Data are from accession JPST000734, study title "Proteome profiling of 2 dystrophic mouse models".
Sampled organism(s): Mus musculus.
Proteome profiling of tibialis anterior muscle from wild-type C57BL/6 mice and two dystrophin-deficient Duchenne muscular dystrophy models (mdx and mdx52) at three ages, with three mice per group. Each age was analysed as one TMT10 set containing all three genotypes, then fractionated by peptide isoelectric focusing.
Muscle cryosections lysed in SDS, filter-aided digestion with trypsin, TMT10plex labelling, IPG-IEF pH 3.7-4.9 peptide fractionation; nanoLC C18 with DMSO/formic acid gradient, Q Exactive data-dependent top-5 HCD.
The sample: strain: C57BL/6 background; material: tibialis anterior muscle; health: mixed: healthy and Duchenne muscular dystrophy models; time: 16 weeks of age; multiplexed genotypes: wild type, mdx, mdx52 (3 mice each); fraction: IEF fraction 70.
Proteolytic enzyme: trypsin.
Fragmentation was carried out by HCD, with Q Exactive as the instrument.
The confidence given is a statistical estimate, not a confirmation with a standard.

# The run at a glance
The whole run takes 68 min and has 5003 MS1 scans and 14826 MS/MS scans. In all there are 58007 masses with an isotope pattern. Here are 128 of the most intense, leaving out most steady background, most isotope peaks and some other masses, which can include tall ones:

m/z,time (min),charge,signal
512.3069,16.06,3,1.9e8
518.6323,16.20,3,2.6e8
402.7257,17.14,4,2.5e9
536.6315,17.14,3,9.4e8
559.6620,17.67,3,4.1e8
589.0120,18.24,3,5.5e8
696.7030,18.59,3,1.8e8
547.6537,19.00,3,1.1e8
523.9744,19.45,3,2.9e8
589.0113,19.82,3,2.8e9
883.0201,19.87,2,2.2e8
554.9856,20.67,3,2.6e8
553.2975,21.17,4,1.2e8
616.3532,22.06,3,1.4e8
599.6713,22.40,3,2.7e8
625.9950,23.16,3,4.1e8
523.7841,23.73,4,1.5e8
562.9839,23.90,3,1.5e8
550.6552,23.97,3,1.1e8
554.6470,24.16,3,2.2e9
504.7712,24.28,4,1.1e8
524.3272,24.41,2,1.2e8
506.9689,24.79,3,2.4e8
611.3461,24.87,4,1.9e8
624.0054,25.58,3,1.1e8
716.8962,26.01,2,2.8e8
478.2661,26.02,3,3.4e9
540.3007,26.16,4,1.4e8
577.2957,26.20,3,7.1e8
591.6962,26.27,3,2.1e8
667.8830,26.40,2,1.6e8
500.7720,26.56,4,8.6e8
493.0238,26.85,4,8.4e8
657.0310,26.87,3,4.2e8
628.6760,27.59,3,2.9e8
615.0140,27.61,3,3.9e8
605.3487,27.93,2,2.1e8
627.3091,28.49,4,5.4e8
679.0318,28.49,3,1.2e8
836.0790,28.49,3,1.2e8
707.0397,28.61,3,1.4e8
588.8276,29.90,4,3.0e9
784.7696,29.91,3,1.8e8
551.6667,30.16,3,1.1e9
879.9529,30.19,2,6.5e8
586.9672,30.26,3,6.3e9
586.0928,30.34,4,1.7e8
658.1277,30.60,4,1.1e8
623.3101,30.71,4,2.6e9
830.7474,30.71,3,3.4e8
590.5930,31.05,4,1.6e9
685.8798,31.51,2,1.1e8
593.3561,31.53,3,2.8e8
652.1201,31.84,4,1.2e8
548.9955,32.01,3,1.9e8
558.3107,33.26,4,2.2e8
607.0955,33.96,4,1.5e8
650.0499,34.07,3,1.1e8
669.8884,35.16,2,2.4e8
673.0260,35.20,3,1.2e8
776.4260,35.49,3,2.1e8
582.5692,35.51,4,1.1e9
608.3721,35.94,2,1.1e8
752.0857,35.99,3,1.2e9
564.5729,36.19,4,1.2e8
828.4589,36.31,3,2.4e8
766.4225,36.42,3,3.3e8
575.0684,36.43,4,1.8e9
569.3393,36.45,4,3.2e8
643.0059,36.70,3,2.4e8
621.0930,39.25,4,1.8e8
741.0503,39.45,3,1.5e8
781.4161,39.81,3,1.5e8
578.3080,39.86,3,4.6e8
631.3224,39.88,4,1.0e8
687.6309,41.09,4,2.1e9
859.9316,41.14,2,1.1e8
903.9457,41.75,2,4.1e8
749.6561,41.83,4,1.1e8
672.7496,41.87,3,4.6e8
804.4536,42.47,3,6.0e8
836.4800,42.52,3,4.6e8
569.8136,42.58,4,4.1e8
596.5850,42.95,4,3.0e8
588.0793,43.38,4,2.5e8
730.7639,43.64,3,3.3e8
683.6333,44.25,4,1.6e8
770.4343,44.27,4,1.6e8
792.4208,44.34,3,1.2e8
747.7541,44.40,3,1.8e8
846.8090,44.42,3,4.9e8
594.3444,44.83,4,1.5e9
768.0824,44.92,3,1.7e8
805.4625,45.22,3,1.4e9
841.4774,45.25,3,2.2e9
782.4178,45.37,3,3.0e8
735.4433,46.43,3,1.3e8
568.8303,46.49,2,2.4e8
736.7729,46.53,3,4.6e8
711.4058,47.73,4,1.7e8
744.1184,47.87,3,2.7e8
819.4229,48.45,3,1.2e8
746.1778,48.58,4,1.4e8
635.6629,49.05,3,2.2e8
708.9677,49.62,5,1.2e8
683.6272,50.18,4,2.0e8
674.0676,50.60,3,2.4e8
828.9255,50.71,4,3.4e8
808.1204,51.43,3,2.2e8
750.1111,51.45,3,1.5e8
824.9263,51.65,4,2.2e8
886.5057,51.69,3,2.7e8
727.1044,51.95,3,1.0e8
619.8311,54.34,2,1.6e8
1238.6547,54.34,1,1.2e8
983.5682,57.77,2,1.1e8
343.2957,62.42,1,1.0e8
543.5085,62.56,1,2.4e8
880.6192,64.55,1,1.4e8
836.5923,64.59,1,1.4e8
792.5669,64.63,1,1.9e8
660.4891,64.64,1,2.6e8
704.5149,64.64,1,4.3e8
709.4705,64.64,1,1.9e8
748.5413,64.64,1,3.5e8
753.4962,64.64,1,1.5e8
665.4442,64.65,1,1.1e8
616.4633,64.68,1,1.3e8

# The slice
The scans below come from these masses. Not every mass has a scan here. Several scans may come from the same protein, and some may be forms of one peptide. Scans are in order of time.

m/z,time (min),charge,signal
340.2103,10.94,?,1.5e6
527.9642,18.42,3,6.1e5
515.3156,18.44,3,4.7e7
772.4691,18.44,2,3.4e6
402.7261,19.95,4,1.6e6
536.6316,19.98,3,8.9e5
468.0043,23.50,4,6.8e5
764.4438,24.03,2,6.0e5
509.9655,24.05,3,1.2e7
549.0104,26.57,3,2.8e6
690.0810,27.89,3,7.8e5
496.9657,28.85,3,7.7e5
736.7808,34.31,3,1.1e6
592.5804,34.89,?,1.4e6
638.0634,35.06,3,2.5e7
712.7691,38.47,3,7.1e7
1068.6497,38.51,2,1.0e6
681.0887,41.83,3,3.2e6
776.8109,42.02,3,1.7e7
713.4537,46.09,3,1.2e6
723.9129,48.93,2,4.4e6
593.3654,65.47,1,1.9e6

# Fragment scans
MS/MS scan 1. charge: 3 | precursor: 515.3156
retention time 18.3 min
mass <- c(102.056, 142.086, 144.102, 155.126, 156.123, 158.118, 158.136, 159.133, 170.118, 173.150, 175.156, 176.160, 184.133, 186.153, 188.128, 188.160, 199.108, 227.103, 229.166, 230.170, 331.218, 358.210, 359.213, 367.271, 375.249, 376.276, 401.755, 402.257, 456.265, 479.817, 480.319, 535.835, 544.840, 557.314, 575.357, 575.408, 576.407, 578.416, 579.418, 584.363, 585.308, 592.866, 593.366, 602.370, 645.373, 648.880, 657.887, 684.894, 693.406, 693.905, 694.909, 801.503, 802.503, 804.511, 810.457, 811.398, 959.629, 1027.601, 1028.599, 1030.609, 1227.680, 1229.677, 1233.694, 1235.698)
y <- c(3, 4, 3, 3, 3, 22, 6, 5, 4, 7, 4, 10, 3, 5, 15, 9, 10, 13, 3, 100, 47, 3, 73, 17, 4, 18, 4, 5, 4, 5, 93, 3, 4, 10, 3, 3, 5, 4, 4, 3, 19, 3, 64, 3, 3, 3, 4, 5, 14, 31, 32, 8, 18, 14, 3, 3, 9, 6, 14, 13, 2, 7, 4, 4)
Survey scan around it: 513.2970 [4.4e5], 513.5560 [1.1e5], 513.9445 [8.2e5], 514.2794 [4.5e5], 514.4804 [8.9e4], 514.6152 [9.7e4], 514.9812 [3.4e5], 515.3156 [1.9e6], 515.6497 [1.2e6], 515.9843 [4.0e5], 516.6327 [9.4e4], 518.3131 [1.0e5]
Candidate sequences:
1. [TMT6plex]-EPEPEK[TMT6plex]K[TMT6plex]: 95%
Peak annotations: {"102.06": "E immonium", "199.11": "int. PE-CO", "227.10": "int. PE", "230.17": "cleaved tag", "331.22": "a1", "359.21": "b1", "367.27": "y2++", "376.28": "y1", "456.27": "b2", "480.32": "y4++", "535.84": "y5-H2O++", "544.84": "y5++", "557.31": "a3", "584.36": "y6-H2O++", "585.31": "b3", "593.37": "y6++", "810.46": "int. PEPEK[TMT6plex]", "811.40": "b5", "959.63": "y4"}

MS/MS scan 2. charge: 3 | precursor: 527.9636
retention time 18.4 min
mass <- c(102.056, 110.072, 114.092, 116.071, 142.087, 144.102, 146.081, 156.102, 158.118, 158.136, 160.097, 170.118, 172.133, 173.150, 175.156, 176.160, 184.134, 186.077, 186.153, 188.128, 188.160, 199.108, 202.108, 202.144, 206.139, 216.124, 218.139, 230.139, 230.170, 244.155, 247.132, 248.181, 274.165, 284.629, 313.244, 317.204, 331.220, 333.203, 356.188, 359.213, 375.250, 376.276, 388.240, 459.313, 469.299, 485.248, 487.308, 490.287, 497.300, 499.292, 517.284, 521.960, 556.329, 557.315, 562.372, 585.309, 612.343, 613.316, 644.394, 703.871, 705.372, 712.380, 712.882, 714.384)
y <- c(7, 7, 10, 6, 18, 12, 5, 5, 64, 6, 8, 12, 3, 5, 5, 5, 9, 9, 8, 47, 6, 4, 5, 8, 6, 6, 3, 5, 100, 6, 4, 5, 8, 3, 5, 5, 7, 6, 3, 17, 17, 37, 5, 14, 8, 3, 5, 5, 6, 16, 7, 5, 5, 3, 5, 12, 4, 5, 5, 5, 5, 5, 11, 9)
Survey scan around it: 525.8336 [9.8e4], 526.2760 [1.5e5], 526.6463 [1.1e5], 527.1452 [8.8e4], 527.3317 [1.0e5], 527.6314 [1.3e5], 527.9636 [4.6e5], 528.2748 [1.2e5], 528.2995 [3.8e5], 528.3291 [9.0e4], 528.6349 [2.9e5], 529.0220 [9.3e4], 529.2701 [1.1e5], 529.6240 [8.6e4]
Compared with scan 1, the neutral mass is about 37.94 Da heavier. The peaks in common include that scan's b1, b3 and y1. Shifted by that mass, divided by the ion's charge: scan 1's y4++ to 499.29, y6++ to 612.34.
Candidate sequences:
1. [TMT6plex]-EPEPEK[TMT6plex]K[TMT6plex] and a calcium ion in place of two protons (+37.947 Da), position not fixed by the fragments: 85%
Peak annotations: {"102.06": "E immonium", "230.17": "cleaved tag", "331.22": "a1", "359.21": "b1", "376.28": "y1", "490.29": "y4-H2O++", "499.29": "y4++", "521.96": "precursor-H2O+++", "557.32": "a3", "585.31": "b3", "612.34": "y6++"}

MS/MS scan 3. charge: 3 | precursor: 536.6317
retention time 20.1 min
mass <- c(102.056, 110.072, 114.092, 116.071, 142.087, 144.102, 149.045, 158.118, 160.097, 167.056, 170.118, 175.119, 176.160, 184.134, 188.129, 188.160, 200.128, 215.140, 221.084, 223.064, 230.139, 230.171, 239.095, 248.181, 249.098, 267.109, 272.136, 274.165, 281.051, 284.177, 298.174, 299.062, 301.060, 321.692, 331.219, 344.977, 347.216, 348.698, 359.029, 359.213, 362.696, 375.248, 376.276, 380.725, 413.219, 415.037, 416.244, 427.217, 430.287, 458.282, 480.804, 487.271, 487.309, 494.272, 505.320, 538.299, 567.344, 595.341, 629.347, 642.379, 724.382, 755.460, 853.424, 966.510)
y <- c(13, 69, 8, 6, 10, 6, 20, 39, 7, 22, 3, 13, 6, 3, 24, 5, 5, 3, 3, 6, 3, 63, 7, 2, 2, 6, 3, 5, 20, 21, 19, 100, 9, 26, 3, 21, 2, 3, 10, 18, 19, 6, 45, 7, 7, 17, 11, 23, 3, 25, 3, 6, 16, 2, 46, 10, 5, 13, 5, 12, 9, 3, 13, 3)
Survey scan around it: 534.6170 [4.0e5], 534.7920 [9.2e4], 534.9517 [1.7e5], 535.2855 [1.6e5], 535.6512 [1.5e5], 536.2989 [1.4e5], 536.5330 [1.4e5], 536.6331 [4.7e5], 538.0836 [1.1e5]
Candidate sequences:
1. [TMT6plex]-EVHEELHEK[TMT6plex]: 99%
Peak annotations: {"102.06": "E immonium", "110.07": "H immonium", "230.17": "cleaved tag", "298.17": "b3++", "321.69": "y3++", "331.22": "a1", "359.21": "b1", "362.70": "b4++", "376.28": "y1", "427.22": "b5++", "430.29": "a2", "458.28": "b2", "487.31": "y2-H2O", "505.32": "y2", "567.34": "a3", "595.34": "b3", "642.38": "y3", "724.38": "b4", "755.46": "y4", "853.42": "b5", "966.51": "b6"}

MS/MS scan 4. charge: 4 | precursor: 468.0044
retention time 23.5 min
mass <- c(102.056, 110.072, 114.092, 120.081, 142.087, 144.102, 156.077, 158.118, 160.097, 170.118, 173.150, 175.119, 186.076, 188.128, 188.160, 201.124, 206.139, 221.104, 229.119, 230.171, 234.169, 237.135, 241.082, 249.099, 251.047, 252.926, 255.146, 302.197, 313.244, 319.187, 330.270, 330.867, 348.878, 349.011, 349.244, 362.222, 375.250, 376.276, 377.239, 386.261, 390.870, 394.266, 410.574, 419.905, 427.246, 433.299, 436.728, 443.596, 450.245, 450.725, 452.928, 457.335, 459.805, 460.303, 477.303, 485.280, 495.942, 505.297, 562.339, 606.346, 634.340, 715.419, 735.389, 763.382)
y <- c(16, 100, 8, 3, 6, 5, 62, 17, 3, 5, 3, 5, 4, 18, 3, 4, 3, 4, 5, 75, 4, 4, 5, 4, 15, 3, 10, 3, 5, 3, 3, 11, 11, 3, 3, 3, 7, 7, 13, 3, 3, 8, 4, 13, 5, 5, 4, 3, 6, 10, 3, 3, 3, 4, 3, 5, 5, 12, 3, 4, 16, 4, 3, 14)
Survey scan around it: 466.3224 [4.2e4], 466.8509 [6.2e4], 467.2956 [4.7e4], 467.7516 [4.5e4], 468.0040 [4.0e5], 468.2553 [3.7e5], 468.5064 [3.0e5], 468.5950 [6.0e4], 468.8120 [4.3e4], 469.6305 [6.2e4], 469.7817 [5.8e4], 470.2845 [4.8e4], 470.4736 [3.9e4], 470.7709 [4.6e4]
Candidate sequences:
1. [TMT6plex]-FQEEHK[TMT6plex]VEEVH: 99%
Peak annotations: {"102.06": "E immonium", "110.07": "H immonium", "120.08": "F immonium", "156.08": "y1", "201.12": "int. VE-CO", "229.12": "int. VE", "230.17": "cleaved tag", "237.14": "y2-H2O", "255.15": "y2", "349.24": "a1", "377.24": "b1", "419.91": "b6+++", "450.73": "b5++", "452.93": "b7+++", "457.34": "int. K[TMT6plex]V", "477.30": "a2", "485.28": "y6++", "495.94": "b8+++", "505.30": "b2", "606.35": "a3", "634.34": "b3", "715.42": "int. K[TMT6plex]VEE", "735.39": "a4", "763.38": "b4"}

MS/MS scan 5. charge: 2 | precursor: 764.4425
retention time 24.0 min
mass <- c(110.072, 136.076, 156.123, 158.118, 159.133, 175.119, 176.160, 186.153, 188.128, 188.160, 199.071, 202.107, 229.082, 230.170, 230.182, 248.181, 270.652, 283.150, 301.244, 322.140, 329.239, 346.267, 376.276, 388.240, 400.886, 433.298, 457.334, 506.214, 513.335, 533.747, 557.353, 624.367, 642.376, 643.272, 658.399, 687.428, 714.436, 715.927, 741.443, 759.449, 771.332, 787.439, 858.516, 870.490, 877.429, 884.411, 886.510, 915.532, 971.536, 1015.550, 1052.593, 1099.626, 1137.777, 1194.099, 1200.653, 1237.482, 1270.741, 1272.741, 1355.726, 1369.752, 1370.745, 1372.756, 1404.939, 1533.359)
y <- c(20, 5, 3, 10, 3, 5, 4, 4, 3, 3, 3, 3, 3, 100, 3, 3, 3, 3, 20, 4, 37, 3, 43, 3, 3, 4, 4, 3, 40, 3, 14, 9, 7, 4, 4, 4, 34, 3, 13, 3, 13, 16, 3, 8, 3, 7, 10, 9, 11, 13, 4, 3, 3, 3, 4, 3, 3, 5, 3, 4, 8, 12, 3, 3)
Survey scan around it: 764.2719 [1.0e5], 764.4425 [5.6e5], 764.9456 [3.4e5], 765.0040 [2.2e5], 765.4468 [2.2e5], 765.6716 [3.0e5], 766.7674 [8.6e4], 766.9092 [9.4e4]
Candidate sequences:
1. [TMT6plex]-VK[Succinyl]TEVEHK[TMT6plex]: 90%
Peak annotations: {"110.07": "H immonium", "230.17": "cleaved tag", "301.24": "a1", "329.24": "b1", "376.28": "y1", "513.34": "y2", "557.35": "b2", "624.37": "y3-H2O", "642.38": "y3", "658.40": "b3", "741.44": "y4", "759.45": "a4", "787.44": "b4", "858.52": "a5", "870.49": "y5", "886.51": "b5", "971.54": "y6", "1015.55": "b6"}

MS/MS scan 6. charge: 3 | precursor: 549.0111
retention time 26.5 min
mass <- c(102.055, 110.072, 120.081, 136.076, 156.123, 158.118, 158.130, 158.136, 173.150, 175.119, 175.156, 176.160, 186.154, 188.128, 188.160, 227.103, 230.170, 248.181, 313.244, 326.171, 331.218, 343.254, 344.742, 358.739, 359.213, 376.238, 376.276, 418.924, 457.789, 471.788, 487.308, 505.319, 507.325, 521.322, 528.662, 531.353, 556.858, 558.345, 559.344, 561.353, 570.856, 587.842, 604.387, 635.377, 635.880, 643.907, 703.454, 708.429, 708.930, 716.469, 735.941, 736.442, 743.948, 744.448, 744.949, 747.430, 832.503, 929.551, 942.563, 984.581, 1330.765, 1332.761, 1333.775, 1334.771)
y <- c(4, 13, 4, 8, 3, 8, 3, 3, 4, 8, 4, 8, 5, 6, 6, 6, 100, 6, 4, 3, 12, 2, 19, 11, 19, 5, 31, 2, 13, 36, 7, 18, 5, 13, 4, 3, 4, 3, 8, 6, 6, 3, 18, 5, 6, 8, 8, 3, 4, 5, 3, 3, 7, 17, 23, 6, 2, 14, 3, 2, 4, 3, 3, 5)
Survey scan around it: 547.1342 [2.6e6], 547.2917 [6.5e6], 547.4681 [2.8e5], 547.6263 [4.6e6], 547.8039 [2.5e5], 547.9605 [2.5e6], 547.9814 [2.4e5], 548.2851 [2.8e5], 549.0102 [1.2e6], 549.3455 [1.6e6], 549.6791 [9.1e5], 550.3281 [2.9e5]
Candidate sequences:
1. [TMT6plex]-EK[TMT6plex]PEVVEK[TMT6plex]: 99%
Peak annotations: {"102.06": "E immonium", "230.17": "cleaved tag", "326.17": "int. PEV", "331.22": "a1", "358.74": "b2++", "359.21": "b1", "376.28": "y1", "471.79": "b4++", "487.31": "y2-H2O", "505.32": "y2", "521.32": "b5++", "570.86": "b6++", "604.39": "y3", "635.38": "b7++", "635.88": "b7++ isotope", "643.91": "y7++", "703.45": "y4", "716.47": "b2", "832.50": "y5", "929.55": "y6", "942.56": "b4"}

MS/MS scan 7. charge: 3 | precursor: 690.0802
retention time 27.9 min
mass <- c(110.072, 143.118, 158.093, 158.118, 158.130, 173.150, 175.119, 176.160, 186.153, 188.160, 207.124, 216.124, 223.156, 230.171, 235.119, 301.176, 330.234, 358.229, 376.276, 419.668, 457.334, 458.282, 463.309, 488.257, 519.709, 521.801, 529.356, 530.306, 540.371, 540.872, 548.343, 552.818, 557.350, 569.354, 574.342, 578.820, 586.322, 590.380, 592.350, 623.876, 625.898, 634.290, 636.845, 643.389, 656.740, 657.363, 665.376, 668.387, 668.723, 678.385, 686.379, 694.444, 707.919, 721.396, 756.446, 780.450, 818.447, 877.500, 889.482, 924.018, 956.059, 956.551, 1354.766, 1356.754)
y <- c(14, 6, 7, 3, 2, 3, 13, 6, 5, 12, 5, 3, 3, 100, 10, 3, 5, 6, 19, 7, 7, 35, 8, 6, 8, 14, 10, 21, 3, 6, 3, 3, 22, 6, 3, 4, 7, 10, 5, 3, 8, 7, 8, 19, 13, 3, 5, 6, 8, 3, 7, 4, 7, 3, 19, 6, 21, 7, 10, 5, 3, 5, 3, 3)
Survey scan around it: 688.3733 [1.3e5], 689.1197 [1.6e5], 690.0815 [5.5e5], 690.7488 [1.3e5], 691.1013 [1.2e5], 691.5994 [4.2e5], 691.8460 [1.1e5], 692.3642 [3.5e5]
Candidate sequences:
1. [TMT6plex]-K[Succinyl]VPPAK[TMT6plex]APEESK[TMT6plex]: 90%
Peak annotations: {"223.16": "y2-H2O++", "230.17": "cleaved tag", "376.28": "y1", "458.28": "b1", "463.31": "y2", "529.36": "a2", "557.35": "b2", "574.34": "y3-H2O", "590.38": "b6++", "592.35": "y3", "623.88": "y7++", "625.90": "b7++", "694.44": "int. PPAK[TMT6plex]A", "707.92": "y9++", "721.40": "y4", "756.45": "y10++", "818.45": "y5", "889.48": "y6"}

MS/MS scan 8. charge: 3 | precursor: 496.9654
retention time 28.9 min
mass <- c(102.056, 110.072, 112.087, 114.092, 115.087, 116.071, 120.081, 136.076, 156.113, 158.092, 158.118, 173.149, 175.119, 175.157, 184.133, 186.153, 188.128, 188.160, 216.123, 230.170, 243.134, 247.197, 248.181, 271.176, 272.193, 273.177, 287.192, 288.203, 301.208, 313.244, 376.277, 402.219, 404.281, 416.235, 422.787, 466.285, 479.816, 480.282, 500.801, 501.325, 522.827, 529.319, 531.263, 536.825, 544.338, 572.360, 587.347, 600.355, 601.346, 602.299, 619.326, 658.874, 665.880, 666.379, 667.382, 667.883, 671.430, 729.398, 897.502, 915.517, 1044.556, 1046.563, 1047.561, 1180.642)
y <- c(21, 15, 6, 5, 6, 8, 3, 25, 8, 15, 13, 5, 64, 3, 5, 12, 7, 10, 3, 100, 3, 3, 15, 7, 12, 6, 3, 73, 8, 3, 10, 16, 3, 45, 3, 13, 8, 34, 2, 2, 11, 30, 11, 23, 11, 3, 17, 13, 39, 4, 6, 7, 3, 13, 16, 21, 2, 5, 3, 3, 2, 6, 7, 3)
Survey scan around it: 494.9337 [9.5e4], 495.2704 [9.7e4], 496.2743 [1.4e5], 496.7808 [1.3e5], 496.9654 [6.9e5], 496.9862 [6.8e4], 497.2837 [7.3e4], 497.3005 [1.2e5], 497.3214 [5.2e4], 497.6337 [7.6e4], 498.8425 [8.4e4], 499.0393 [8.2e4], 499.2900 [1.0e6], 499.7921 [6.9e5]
Candidate sequences:
1. [TMT6plex]-GDEAK[TMT6plex]LEIR: 99%
Peak annotations: {"102.06": "E immonium", "112.09": "R-NH3 immonium", "158.09": "y1-NH3", "175.12": "y1", "230.17": "cleaved tag", "271.18": "y2-NH3", "287.19": "b1", "288.20": "y2", "402.22": "b2", "479.82": "y6++", "480.28": "b5++", "531.26": "b3", "536.83": "b6++", "544.34": "y7++", "601.35": "b7++", "602.30": "b4", "671.43": "int. EAK[TMT6plex]L"}

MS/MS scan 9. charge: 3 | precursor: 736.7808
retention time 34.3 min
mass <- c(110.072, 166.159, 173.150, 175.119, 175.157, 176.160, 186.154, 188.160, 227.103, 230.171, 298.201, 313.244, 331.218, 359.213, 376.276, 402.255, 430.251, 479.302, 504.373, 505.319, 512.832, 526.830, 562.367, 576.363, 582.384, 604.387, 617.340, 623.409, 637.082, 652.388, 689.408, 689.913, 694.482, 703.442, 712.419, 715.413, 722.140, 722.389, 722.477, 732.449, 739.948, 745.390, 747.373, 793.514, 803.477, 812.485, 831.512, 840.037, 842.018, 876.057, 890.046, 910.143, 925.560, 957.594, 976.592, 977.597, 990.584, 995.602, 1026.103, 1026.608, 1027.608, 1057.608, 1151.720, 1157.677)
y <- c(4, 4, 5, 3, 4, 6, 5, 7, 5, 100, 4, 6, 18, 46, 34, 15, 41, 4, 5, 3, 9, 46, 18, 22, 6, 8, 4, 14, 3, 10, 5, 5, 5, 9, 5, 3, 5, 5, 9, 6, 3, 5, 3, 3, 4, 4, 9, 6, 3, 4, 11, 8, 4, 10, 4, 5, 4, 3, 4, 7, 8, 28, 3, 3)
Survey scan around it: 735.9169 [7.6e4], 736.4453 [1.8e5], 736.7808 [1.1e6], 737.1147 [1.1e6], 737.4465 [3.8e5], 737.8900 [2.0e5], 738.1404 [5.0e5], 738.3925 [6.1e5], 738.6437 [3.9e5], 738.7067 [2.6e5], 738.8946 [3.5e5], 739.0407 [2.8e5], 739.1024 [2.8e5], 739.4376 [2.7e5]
Candidate sequences:
1. [TMT6plex]-EAPPAK[TMT6plex]VPEVQK[Succinyl]K[TMT6plex]: 90%
Peak annotations: {"227.10": "int. PE", "230.17": "cleaved tag", "331.22": "a1", "359.21": "b1", "376.28": "y1", "402.26": "a2", "430.25": "b2", "526.83": "b6++", "576.36": "b7++", "604.39": "y2", "623.41": "int. PPAK[TMT6plex]", "689.41": "b9++", "689.91": "b9++ isotope", "715.41": "y3-NH3", "722.48": "int. PPAK[TMT6plex]V", "732.45": "y3", "831.51": "y4", "890.05": "y11++", "925.56": "y12++", "1057.61": "y6", "1151.72": "b7"}

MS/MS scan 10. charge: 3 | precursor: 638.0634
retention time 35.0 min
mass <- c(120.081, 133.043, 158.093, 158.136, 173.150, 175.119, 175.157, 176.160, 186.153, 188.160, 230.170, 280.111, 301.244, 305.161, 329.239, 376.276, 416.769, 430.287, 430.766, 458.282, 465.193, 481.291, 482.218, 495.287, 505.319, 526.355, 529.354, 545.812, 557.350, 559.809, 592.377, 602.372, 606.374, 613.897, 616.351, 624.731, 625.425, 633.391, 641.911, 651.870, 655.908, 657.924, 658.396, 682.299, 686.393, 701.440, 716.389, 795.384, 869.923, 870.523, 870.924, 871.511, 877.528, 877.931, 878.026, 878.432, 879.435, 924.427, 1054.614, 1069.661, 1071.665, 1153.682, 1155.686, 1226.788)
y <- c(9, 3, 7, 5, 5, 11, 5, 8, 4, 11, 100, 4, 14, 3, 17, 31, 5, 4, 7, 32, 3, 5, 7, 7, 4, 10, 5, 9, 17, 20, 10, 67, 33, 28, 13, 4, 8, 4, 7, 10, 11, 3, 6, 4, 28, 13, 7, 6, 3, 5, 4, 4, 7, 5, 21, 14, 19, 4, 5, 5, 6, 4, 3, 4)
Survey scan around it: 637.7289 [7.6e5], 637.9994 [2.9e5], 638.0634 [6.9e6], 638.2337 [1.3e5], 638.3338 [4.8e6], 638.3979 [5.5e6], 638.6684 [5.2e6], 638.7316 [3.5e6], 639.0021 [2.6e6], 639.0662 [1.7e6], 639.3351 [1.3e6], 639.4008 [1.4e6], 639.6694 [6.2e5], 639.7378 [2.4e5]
Candidate sequences:
1. [TMT6plex]-VEVEPAK[TMT6plex]VPEK[TMT6plex]: 99%
Peak annotations: {"230.17": "cleaved tag", "301.24": "a1", "329.24": "b1", "376.28": "y1", "430.29": "a2", "458.28": "b2", "505.32": "y2", "526.36": "int. PAK[TMT6plex]", "529.35": "a3", "557.35": "b3", "602.37": "y3", "606.37": "b7++", "613.90": "y7++", "625.43": "int. PAK[TMT6plex]V", "655.91": "b8++", "658.40": "a4", "686.39": "b4", "701.44": "y4", "1226.79": "y7"}
Probable second peptide in the scan: [TMT6plex]-GK[TMT6plex]SEEELAEC[Carbamidomethyl]FR (3+, m/z 638.34): y1 175.12, y3 482.22, y5 682.30, y6 795.38, y7 924.43

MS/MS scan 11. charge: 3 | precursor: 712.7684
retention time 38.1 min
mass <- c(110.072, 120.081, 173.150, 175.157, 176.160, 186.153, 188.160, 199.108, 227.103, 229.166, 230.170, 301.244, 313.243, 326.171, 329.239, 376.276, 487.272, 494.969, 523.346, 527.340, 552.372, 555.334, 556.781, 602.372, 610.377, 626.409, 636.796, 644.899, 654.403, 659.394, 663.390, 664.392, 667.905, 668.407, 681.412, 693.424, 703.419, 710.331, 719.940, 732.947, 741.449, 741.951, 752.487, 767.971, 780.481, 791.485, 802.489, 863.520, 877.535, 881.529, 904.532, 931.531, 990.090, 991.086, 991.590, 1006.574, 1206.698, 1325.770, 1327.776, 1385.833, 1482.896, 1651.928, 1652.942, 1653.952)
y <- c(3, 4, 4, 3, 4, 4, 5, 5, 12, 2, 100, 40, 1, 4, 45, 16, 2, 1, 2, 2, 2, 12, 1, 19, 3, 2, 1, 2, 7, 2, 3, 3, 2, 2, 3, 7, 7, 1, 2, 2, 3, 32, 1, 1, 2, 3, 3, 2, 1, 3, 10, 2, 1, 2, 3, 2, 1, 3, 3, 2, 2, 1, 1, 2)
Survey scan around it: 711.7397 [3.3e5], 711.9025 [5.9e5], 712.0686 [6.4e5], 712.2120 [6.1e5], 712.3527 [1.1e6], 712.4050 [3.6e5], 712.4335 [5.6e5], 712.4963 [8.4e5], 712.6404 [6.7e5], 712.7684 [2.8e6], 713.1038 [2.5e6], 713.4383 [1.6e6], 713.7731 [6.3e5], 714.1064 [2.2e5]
Candidate sequences:
1. [TMT6plex]-VPEVPPK[TMT6plex]EVTPEK[TMT6plex]: 99%
Peak annotations: {"199.11": "int. TP", "227.10": "int. PE", "230.17": "cleaved tag", "301.24": "a1", "326.17": "int. PEV", "329.24": "b1", "376.28": "y1", "527.34": "a3", "552.37": "int. PPK[TMT6plex]", "555.33": "b3", "602.37": "y3", "626.41": "a4", "644.90": "y7++", "654.40": "b4", "659.39": "b8-NH3++", "667.91": "b8++", "668.41": "b8++ isotope", "681.41": "int. PPK[TMT6plex]E", "693.42": "y8++", "703.42": "y4", "732.95": "y9-H2O++", "741.95": "y9++", "767.97": "b10++", "780.48": "int. PPK[TMT6plex]EV", "791.49": "y10++", "802.49": "y5", "877.54": "int. PEVPPK[TMT6plex]", "881.53": "int. PPK[TMT6plex]EVT", "904.53": "y12++", "931.53": "y6", "1385.83": "y8", "1482.90": "y9"}

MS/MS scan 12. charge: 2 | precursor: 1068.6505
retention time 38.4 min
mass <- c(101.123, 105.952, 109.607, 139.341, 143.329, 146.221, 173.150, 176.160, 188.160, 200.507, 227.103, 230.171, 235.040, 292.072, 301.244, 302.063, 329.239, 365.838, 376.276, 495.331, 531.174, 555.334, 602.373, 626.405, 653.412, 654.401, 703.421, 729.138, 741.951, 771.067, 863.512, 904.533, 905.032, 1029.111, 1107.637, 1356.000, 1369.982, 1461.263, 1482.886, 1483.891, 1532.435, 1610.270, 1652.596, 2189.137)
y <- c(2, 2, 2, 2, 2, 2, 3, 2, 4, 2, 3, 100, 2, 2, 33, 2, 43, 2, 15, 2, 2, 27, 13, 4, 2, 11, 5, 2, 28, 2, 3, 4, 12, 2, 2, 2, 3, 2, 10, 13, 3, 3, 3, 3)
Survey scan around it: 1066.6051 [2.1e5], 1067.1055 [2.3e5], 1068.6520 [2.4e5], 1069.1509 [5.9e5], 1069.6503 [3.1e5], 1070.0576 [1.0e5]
The same neutral mass as scan 11, at another charge and at about the same time. Shared peaks include scan 11's b3, b4, y1, y3, y4, y9, y9++ and y12++.
Candidate sequences:
1. [TMT6plex]-VPEVPPK[TMT6plex]EVTPEK[TMT6plex]: 99%
Peak annotations: {"227.10": "int. PE", "230.17": "cleaved tag", "301.24": "a1", "329.24": "b1", "376.28": "y1", "555.33": "b3", "602.37": "y3", "626.41": "a4", "654.40": "b4", "703.42": "y4", "741.95": "y9++", "904.53": "y12++", "1482.89": "y9", "1483.89": "y9 isotope"}

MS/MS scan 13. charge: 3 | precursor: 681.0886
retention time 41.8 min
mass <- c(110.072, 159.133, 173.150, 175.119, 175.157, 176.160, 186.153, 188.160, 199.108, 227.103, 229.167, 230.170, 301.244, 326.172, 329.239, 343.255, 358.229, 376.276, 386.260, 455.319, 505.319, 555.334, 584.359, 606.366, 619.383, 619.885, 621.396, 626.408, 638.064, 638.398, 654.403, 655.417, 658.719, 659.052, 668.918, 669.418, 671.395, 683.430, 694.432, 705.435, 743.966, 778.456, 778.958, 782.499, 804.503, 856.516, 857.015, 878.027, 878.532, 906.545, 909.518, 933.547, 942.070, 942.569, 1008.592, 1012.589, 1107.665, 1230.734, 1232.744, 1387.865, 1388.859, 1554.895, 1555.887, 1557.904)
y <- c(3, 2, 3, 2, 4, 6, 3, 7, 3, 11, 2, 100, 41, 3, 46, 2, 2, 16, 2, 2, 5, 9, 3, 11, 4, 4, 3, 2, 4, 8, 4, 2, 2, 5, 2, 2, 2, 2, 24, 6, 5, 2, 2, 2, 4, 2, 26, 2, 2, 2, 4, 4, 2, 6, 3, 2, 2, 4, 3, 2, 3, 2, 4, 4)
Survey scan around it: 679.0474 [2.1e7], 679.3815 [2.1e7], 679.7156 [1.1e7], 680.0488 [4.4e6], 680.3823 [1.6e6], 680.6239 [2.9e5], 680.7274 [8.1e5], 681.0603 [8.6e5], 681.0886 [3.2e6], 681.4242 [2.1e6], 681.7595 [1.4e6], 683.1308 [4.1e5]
Candidate sequences:
1. [TMT6plex]-VPEVPK[TMT6plex]EVVTEK[TMT6plex]: 99%
Peak annotations: {"199.11": "int. PE-CO", "227.10": "int. PE", "230.17": "cleaved tag", "301.24": "a1", "326.17": "int. PEV", "329.24": "b1", "376.28": "y1", "455.32": "int. PK[TMT6plex]", "505.32": "y2", "555.33": "b3", "584.36": "int. PK[TMT6plex]E", "606.37": "y3", "619.38": "b7++", "619.89": "b7++ isotope", "626.41": "a4", "654.40": "b4", "668.92": "b8++", "669.42": "b8++ isotope", "683.43": "int. EVPK[TMT6plex]", "694.43": "y8++", "705.44": "y4", "743.97": "y9++", "782.50": "int. PK[TMT6plex]EVV", "804.50": "y5", "857.02": "y11++", "933.55": "y6", "1387.87": "y8", "1388.86": "y8 isotope"}

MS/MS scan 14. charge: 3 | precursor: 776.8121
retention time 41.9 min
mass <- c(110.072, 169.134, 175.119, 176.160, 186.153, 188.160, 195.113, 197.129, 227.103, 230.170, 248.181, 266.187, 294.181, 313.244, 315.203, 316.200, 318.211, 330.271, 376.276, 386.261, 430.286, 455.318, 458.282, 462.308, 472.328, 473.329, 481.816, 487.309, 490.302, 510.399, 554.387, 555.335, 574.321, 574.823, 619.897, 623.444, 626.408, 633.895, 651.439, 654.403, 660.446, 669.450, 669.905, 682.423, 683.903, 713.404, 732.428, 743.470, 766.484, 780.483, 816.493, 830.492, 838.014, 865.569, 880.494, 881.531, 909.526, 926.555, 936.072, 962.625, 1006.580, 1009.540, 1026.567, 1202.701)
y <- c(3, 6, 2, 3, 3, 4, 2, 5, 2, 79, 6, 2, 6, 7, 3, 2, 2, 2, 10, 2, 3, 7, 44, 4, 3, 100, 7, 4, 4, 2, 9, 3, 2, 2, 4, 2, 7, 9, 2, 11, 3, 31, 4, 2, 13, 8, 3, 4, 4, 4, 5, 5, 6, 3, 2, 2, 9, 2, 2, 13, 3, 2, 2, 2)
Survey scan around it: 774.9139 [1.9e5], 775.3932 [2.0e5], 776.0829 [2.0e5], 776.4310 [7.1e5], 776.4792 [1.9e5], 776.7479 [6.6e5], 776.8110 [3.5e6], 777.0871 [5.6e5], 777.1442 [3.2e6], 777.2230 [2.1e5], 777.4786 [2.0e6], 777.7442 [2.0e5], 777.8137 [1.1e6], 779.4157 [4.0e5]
Candidate sequences:
1. [TMT6plex]-K[Succinyl]PVPEEK[TMT6plex]PPVPVPK[TMT6plex]: 90%
Peak annotations: {"169.13": "int. PV-CO", "195.11": "int. PP", "197.13": "int. PV", "227.10": "int. PE", "230.17": "cleaved tag", "294.18": "int. PVP", "376.28": "y1", "430.29": "a1", "455.32": "y2-H2O", "458.28": "b1", "473.33": "y2", "481.82": "y7++", "487.31": "int. EK[TMT6plex]", "490.30": "int. PPVPV", "554.39": "y3-H2O", "555.34": "b2", "626.41": "a3", "651.44": "y4-H2O", "654.40": "b3", "660.45": "y8++", "669.45": "y4", "683.90": "b7++", "713.40": "int. PEEK[TMT6plex]", "732.43": "b8++", "780.48": "y10-H2O++", "830.49": "b10++", "838.01": "y11++", "865.57": "y6", "880.49": "b5", "909.53": "int. PVPEEK[TMT6plex]", "936.07": "y13++", "962.63": "y7", "1009.54": "b6"}

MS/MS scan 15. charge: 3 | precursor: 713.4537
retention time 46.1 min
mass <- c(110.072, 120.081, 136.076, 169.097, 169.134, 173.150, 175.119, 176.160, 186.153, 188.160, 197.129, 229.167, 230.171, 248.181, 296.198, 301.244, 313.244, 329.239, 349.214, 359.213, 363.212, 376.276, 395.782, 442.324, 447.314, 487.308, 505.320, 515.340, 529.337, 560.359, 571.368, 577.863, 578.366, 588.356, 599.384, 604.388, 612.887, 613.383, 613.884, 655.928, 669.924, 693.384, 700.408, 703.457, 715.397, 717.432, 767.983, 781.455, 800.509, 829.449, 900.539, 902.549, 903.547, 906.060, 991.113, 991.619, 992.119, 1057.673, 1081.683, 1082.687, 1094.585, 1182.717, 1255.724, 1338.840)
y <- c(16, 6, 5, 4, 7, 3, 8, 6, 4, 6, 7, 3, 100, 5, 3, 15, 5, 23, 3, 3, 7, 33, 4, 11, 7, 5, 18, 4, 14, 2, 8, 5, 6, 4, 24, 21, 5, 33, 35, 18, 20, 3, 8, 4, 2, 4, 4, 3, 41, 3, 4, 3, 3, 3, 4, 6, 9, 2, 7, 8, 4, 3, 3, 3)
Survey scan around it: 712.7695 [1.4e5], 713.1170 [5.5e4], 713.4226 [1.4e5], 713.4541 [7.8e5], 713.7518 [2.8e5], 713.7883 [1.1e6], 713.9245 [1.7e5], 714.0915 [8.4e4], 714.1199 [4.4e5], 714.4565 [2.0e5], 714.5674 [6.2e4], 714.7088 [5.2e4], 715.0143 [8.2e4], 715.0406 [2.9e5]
Candidate sequences:
1. [TMT6plex]-VIEEK[TMT6plex]PAIPVVEK[TMT6plex]: 99%
Peak annotations: {"169.10": "int. PA", "169.13": "int. PV-CO", "197.13": "int. PV", "230.17": "cleaved tag", "296.20": "int. PVV", "301.24": "a1", "329.24": "b1", "376.28": "y1", "442.32": "b2", "487.31": "y2-H2O", "505.32": "y2", "529.34": "b5++", "571.37": "b3", "577.86": "b6++", "578.37": "b6++ isotope", "604.39": "y3", "613.38": "b7++", "613.88": "b7++ isotope", "669.92": "b8++", "700.41": "b4", "703.46": "y4", "767.98": "b10++", "800.51": "y5", "1057.67": "b5", "1081.68": "y8", "1082.69": "y8 isotope", "1338.84": "b8"}

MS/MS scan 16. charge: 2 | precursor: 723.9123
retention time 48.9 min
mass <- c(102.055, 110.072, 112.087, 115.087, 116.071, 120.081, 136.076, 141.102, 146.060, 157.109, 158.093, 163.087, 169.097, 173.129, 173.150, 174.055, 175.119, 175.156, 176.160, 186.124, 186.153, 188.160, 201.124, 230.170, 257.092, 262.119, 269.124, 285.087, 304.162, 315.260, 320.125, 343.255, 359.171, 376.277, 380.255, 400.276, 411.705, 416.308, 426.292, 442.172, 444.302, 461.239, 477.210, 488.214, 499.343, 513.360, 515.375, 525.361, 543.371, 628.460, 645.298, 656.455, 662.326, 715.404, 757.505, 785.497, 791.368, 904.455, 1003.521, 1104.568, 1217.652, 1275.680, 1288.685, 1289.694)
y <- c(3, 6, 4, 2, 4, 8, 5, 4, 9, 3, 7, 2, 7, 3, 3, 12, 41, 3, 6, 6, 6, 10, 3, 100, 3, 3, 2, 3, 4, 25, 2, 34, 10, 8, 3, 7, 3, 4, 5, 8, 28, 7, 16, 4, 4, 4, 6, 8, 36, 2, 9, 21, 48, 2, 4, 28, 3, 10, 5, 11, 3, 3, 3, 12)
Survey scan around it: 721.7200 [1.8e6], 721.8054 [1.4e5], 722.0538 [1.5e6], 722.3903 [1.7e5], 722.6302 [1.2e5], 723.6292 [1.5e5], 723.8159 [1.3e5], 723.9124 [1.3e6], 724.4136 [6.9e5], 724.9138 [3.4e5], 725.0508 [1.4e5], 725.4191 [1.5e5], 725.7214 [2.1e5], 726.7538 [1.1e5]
Candidate sequences:
1. [TMT6plex]-LTVIEPAW[Trp->Kynurenin]ER: 90%
Peak annotations: {"102.06": "E immonium", "112.09": "R-NH3 immonium", "141.10": "int. PA-CO", "157.11": "y1-H2O", "158.09": "y1-NH3", "169.10": "int. PA", "173.13": "int. TV-CO", "175.12": "y1", "201.12": "int. TV", "230.17": "cleaved tag", "262.12": "int. AW[Trp->Kynurenin]", "304.16": "y2", "315.26": "a1", "320.13": "int. W[Trp->Kynurenin]E", "343.26": "b1", "359.17": "int. PAW[Trp->Kynurenin]", "416.31": "a2", "426.29": "b2-H2O", "444.30": "b2", "477.21": "y3-NH3", "488.21": "int. EPAW[Trp->Kynurenin]", "515.38": "a3", "525.36": "b3-H2O", "543.37": "b3", "628.46": "a4", "645.30": "y5-NH3", "656.46": "b4", "662.33": "y5", "715.40": "precursor-NH3++", "757.51": "a5", "785.50": "b5", "791.37": "y6", "904.46": "y7", "1003.52": "y8", "1104.57": "y9"}

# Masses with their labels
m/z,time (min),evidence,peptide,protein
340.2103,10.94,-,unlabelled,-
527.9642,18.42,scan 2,"[TMT6plex]-EPEPEK[TMT6plex]K[TMT6plex] plus a calcium ion in place of two protons (+37.947 Da), site not determined",Ttn
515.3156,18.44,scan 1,[TMT6plex]-EPEPEK[TMT6plex]K[TMT6plex],Ttn
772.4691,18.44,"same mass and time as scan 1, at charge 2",[TMT6plex]-EPEPEK[TMT6plex]K[TMT6plex],Ttn
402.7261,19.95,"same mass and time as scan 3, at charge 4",[TMT6plex]-EVHEELHEK[TMT6plex],Ttn
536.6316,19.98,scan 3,[TMT6plex]-EVHEELHEK[TMT6plex],Ttn
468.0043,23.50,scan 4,[TMT6plex]-FQEEHK[TMT6plex]VEEVH,Ttn
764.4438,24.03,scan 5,[TMT6plex]-VK[Succinyl]TEVEHK[TMT6plex],Ttn
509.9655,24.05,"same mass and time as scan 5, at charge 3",[TMT6plex]-VK[Succinyl]TEVEHK[TMT6plex],Ttn
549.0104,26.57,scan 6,[TMT6plex]-EK[TMT6plex]PEVVEK[TMT6plex],Ttn
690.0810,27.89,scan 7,[TMT6plex]-K[Succinyl]VPPAK[TMT6plex]APEESK[TMT6plex],Ttn
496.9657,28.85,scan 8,[TMT6plex]-GDEAK[TMT6plex]LEIR,Ttn
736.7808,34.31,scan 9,[TMT6plex]-EAPPAK[TMT6plex]VPEVQK[Succinyl]K[TMT6plex],Ttn
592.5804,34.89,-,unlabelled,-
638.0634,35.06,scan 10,[TMT6plex]-VEVEPAK[TMT6plex]VPEK[TMT6plex],Ttn
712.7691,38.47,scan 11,[TMT6plex]-VPEVPPK[TMT6plex]EVTPEK[TMT6plex],Ttn
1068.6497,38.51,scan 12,[TMT6plex]-VPEVPPK[TMT6plex]EVTPEK[TMT6plex],Ttn
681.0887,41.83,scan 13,[TMT6plex]-VPEVPK[TMT6plex]EVVTEK[TMT6plex],Ttn
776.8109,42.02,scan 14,[TMT6plex]-K[Succinyl]PVPEEK[TMT6plex]PPVPVPK[TMT6plex],Ttn
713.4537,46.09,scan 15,[TMT6plex]-VIEEK[TMT6plex]PAIPVVEK[TMT6plex],Ttn
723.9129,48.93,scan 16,[TMT6plex]-LTVIEPAW[Trp->Kynurenin]ER,Ttn
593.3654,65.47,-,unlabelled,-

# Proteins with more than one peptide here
- Scans 1, 2, 3, 4, 5, 6, 7, 8, 9, 10, 11, 12, 13, 14, 15 and 16: 14 peptides of Titin (Ttn, A2ASS6). These scans cover residues 9395-9403, 9628-9637, 9678-9685, 10042-10050, 10253-10265, 10425-10435, 10475-10486, 10914-10927, 11343-11353, 11871-11883, 12409-12420, 12443-12455, 12655-12661 and 12701-12708 of its 35213 residues.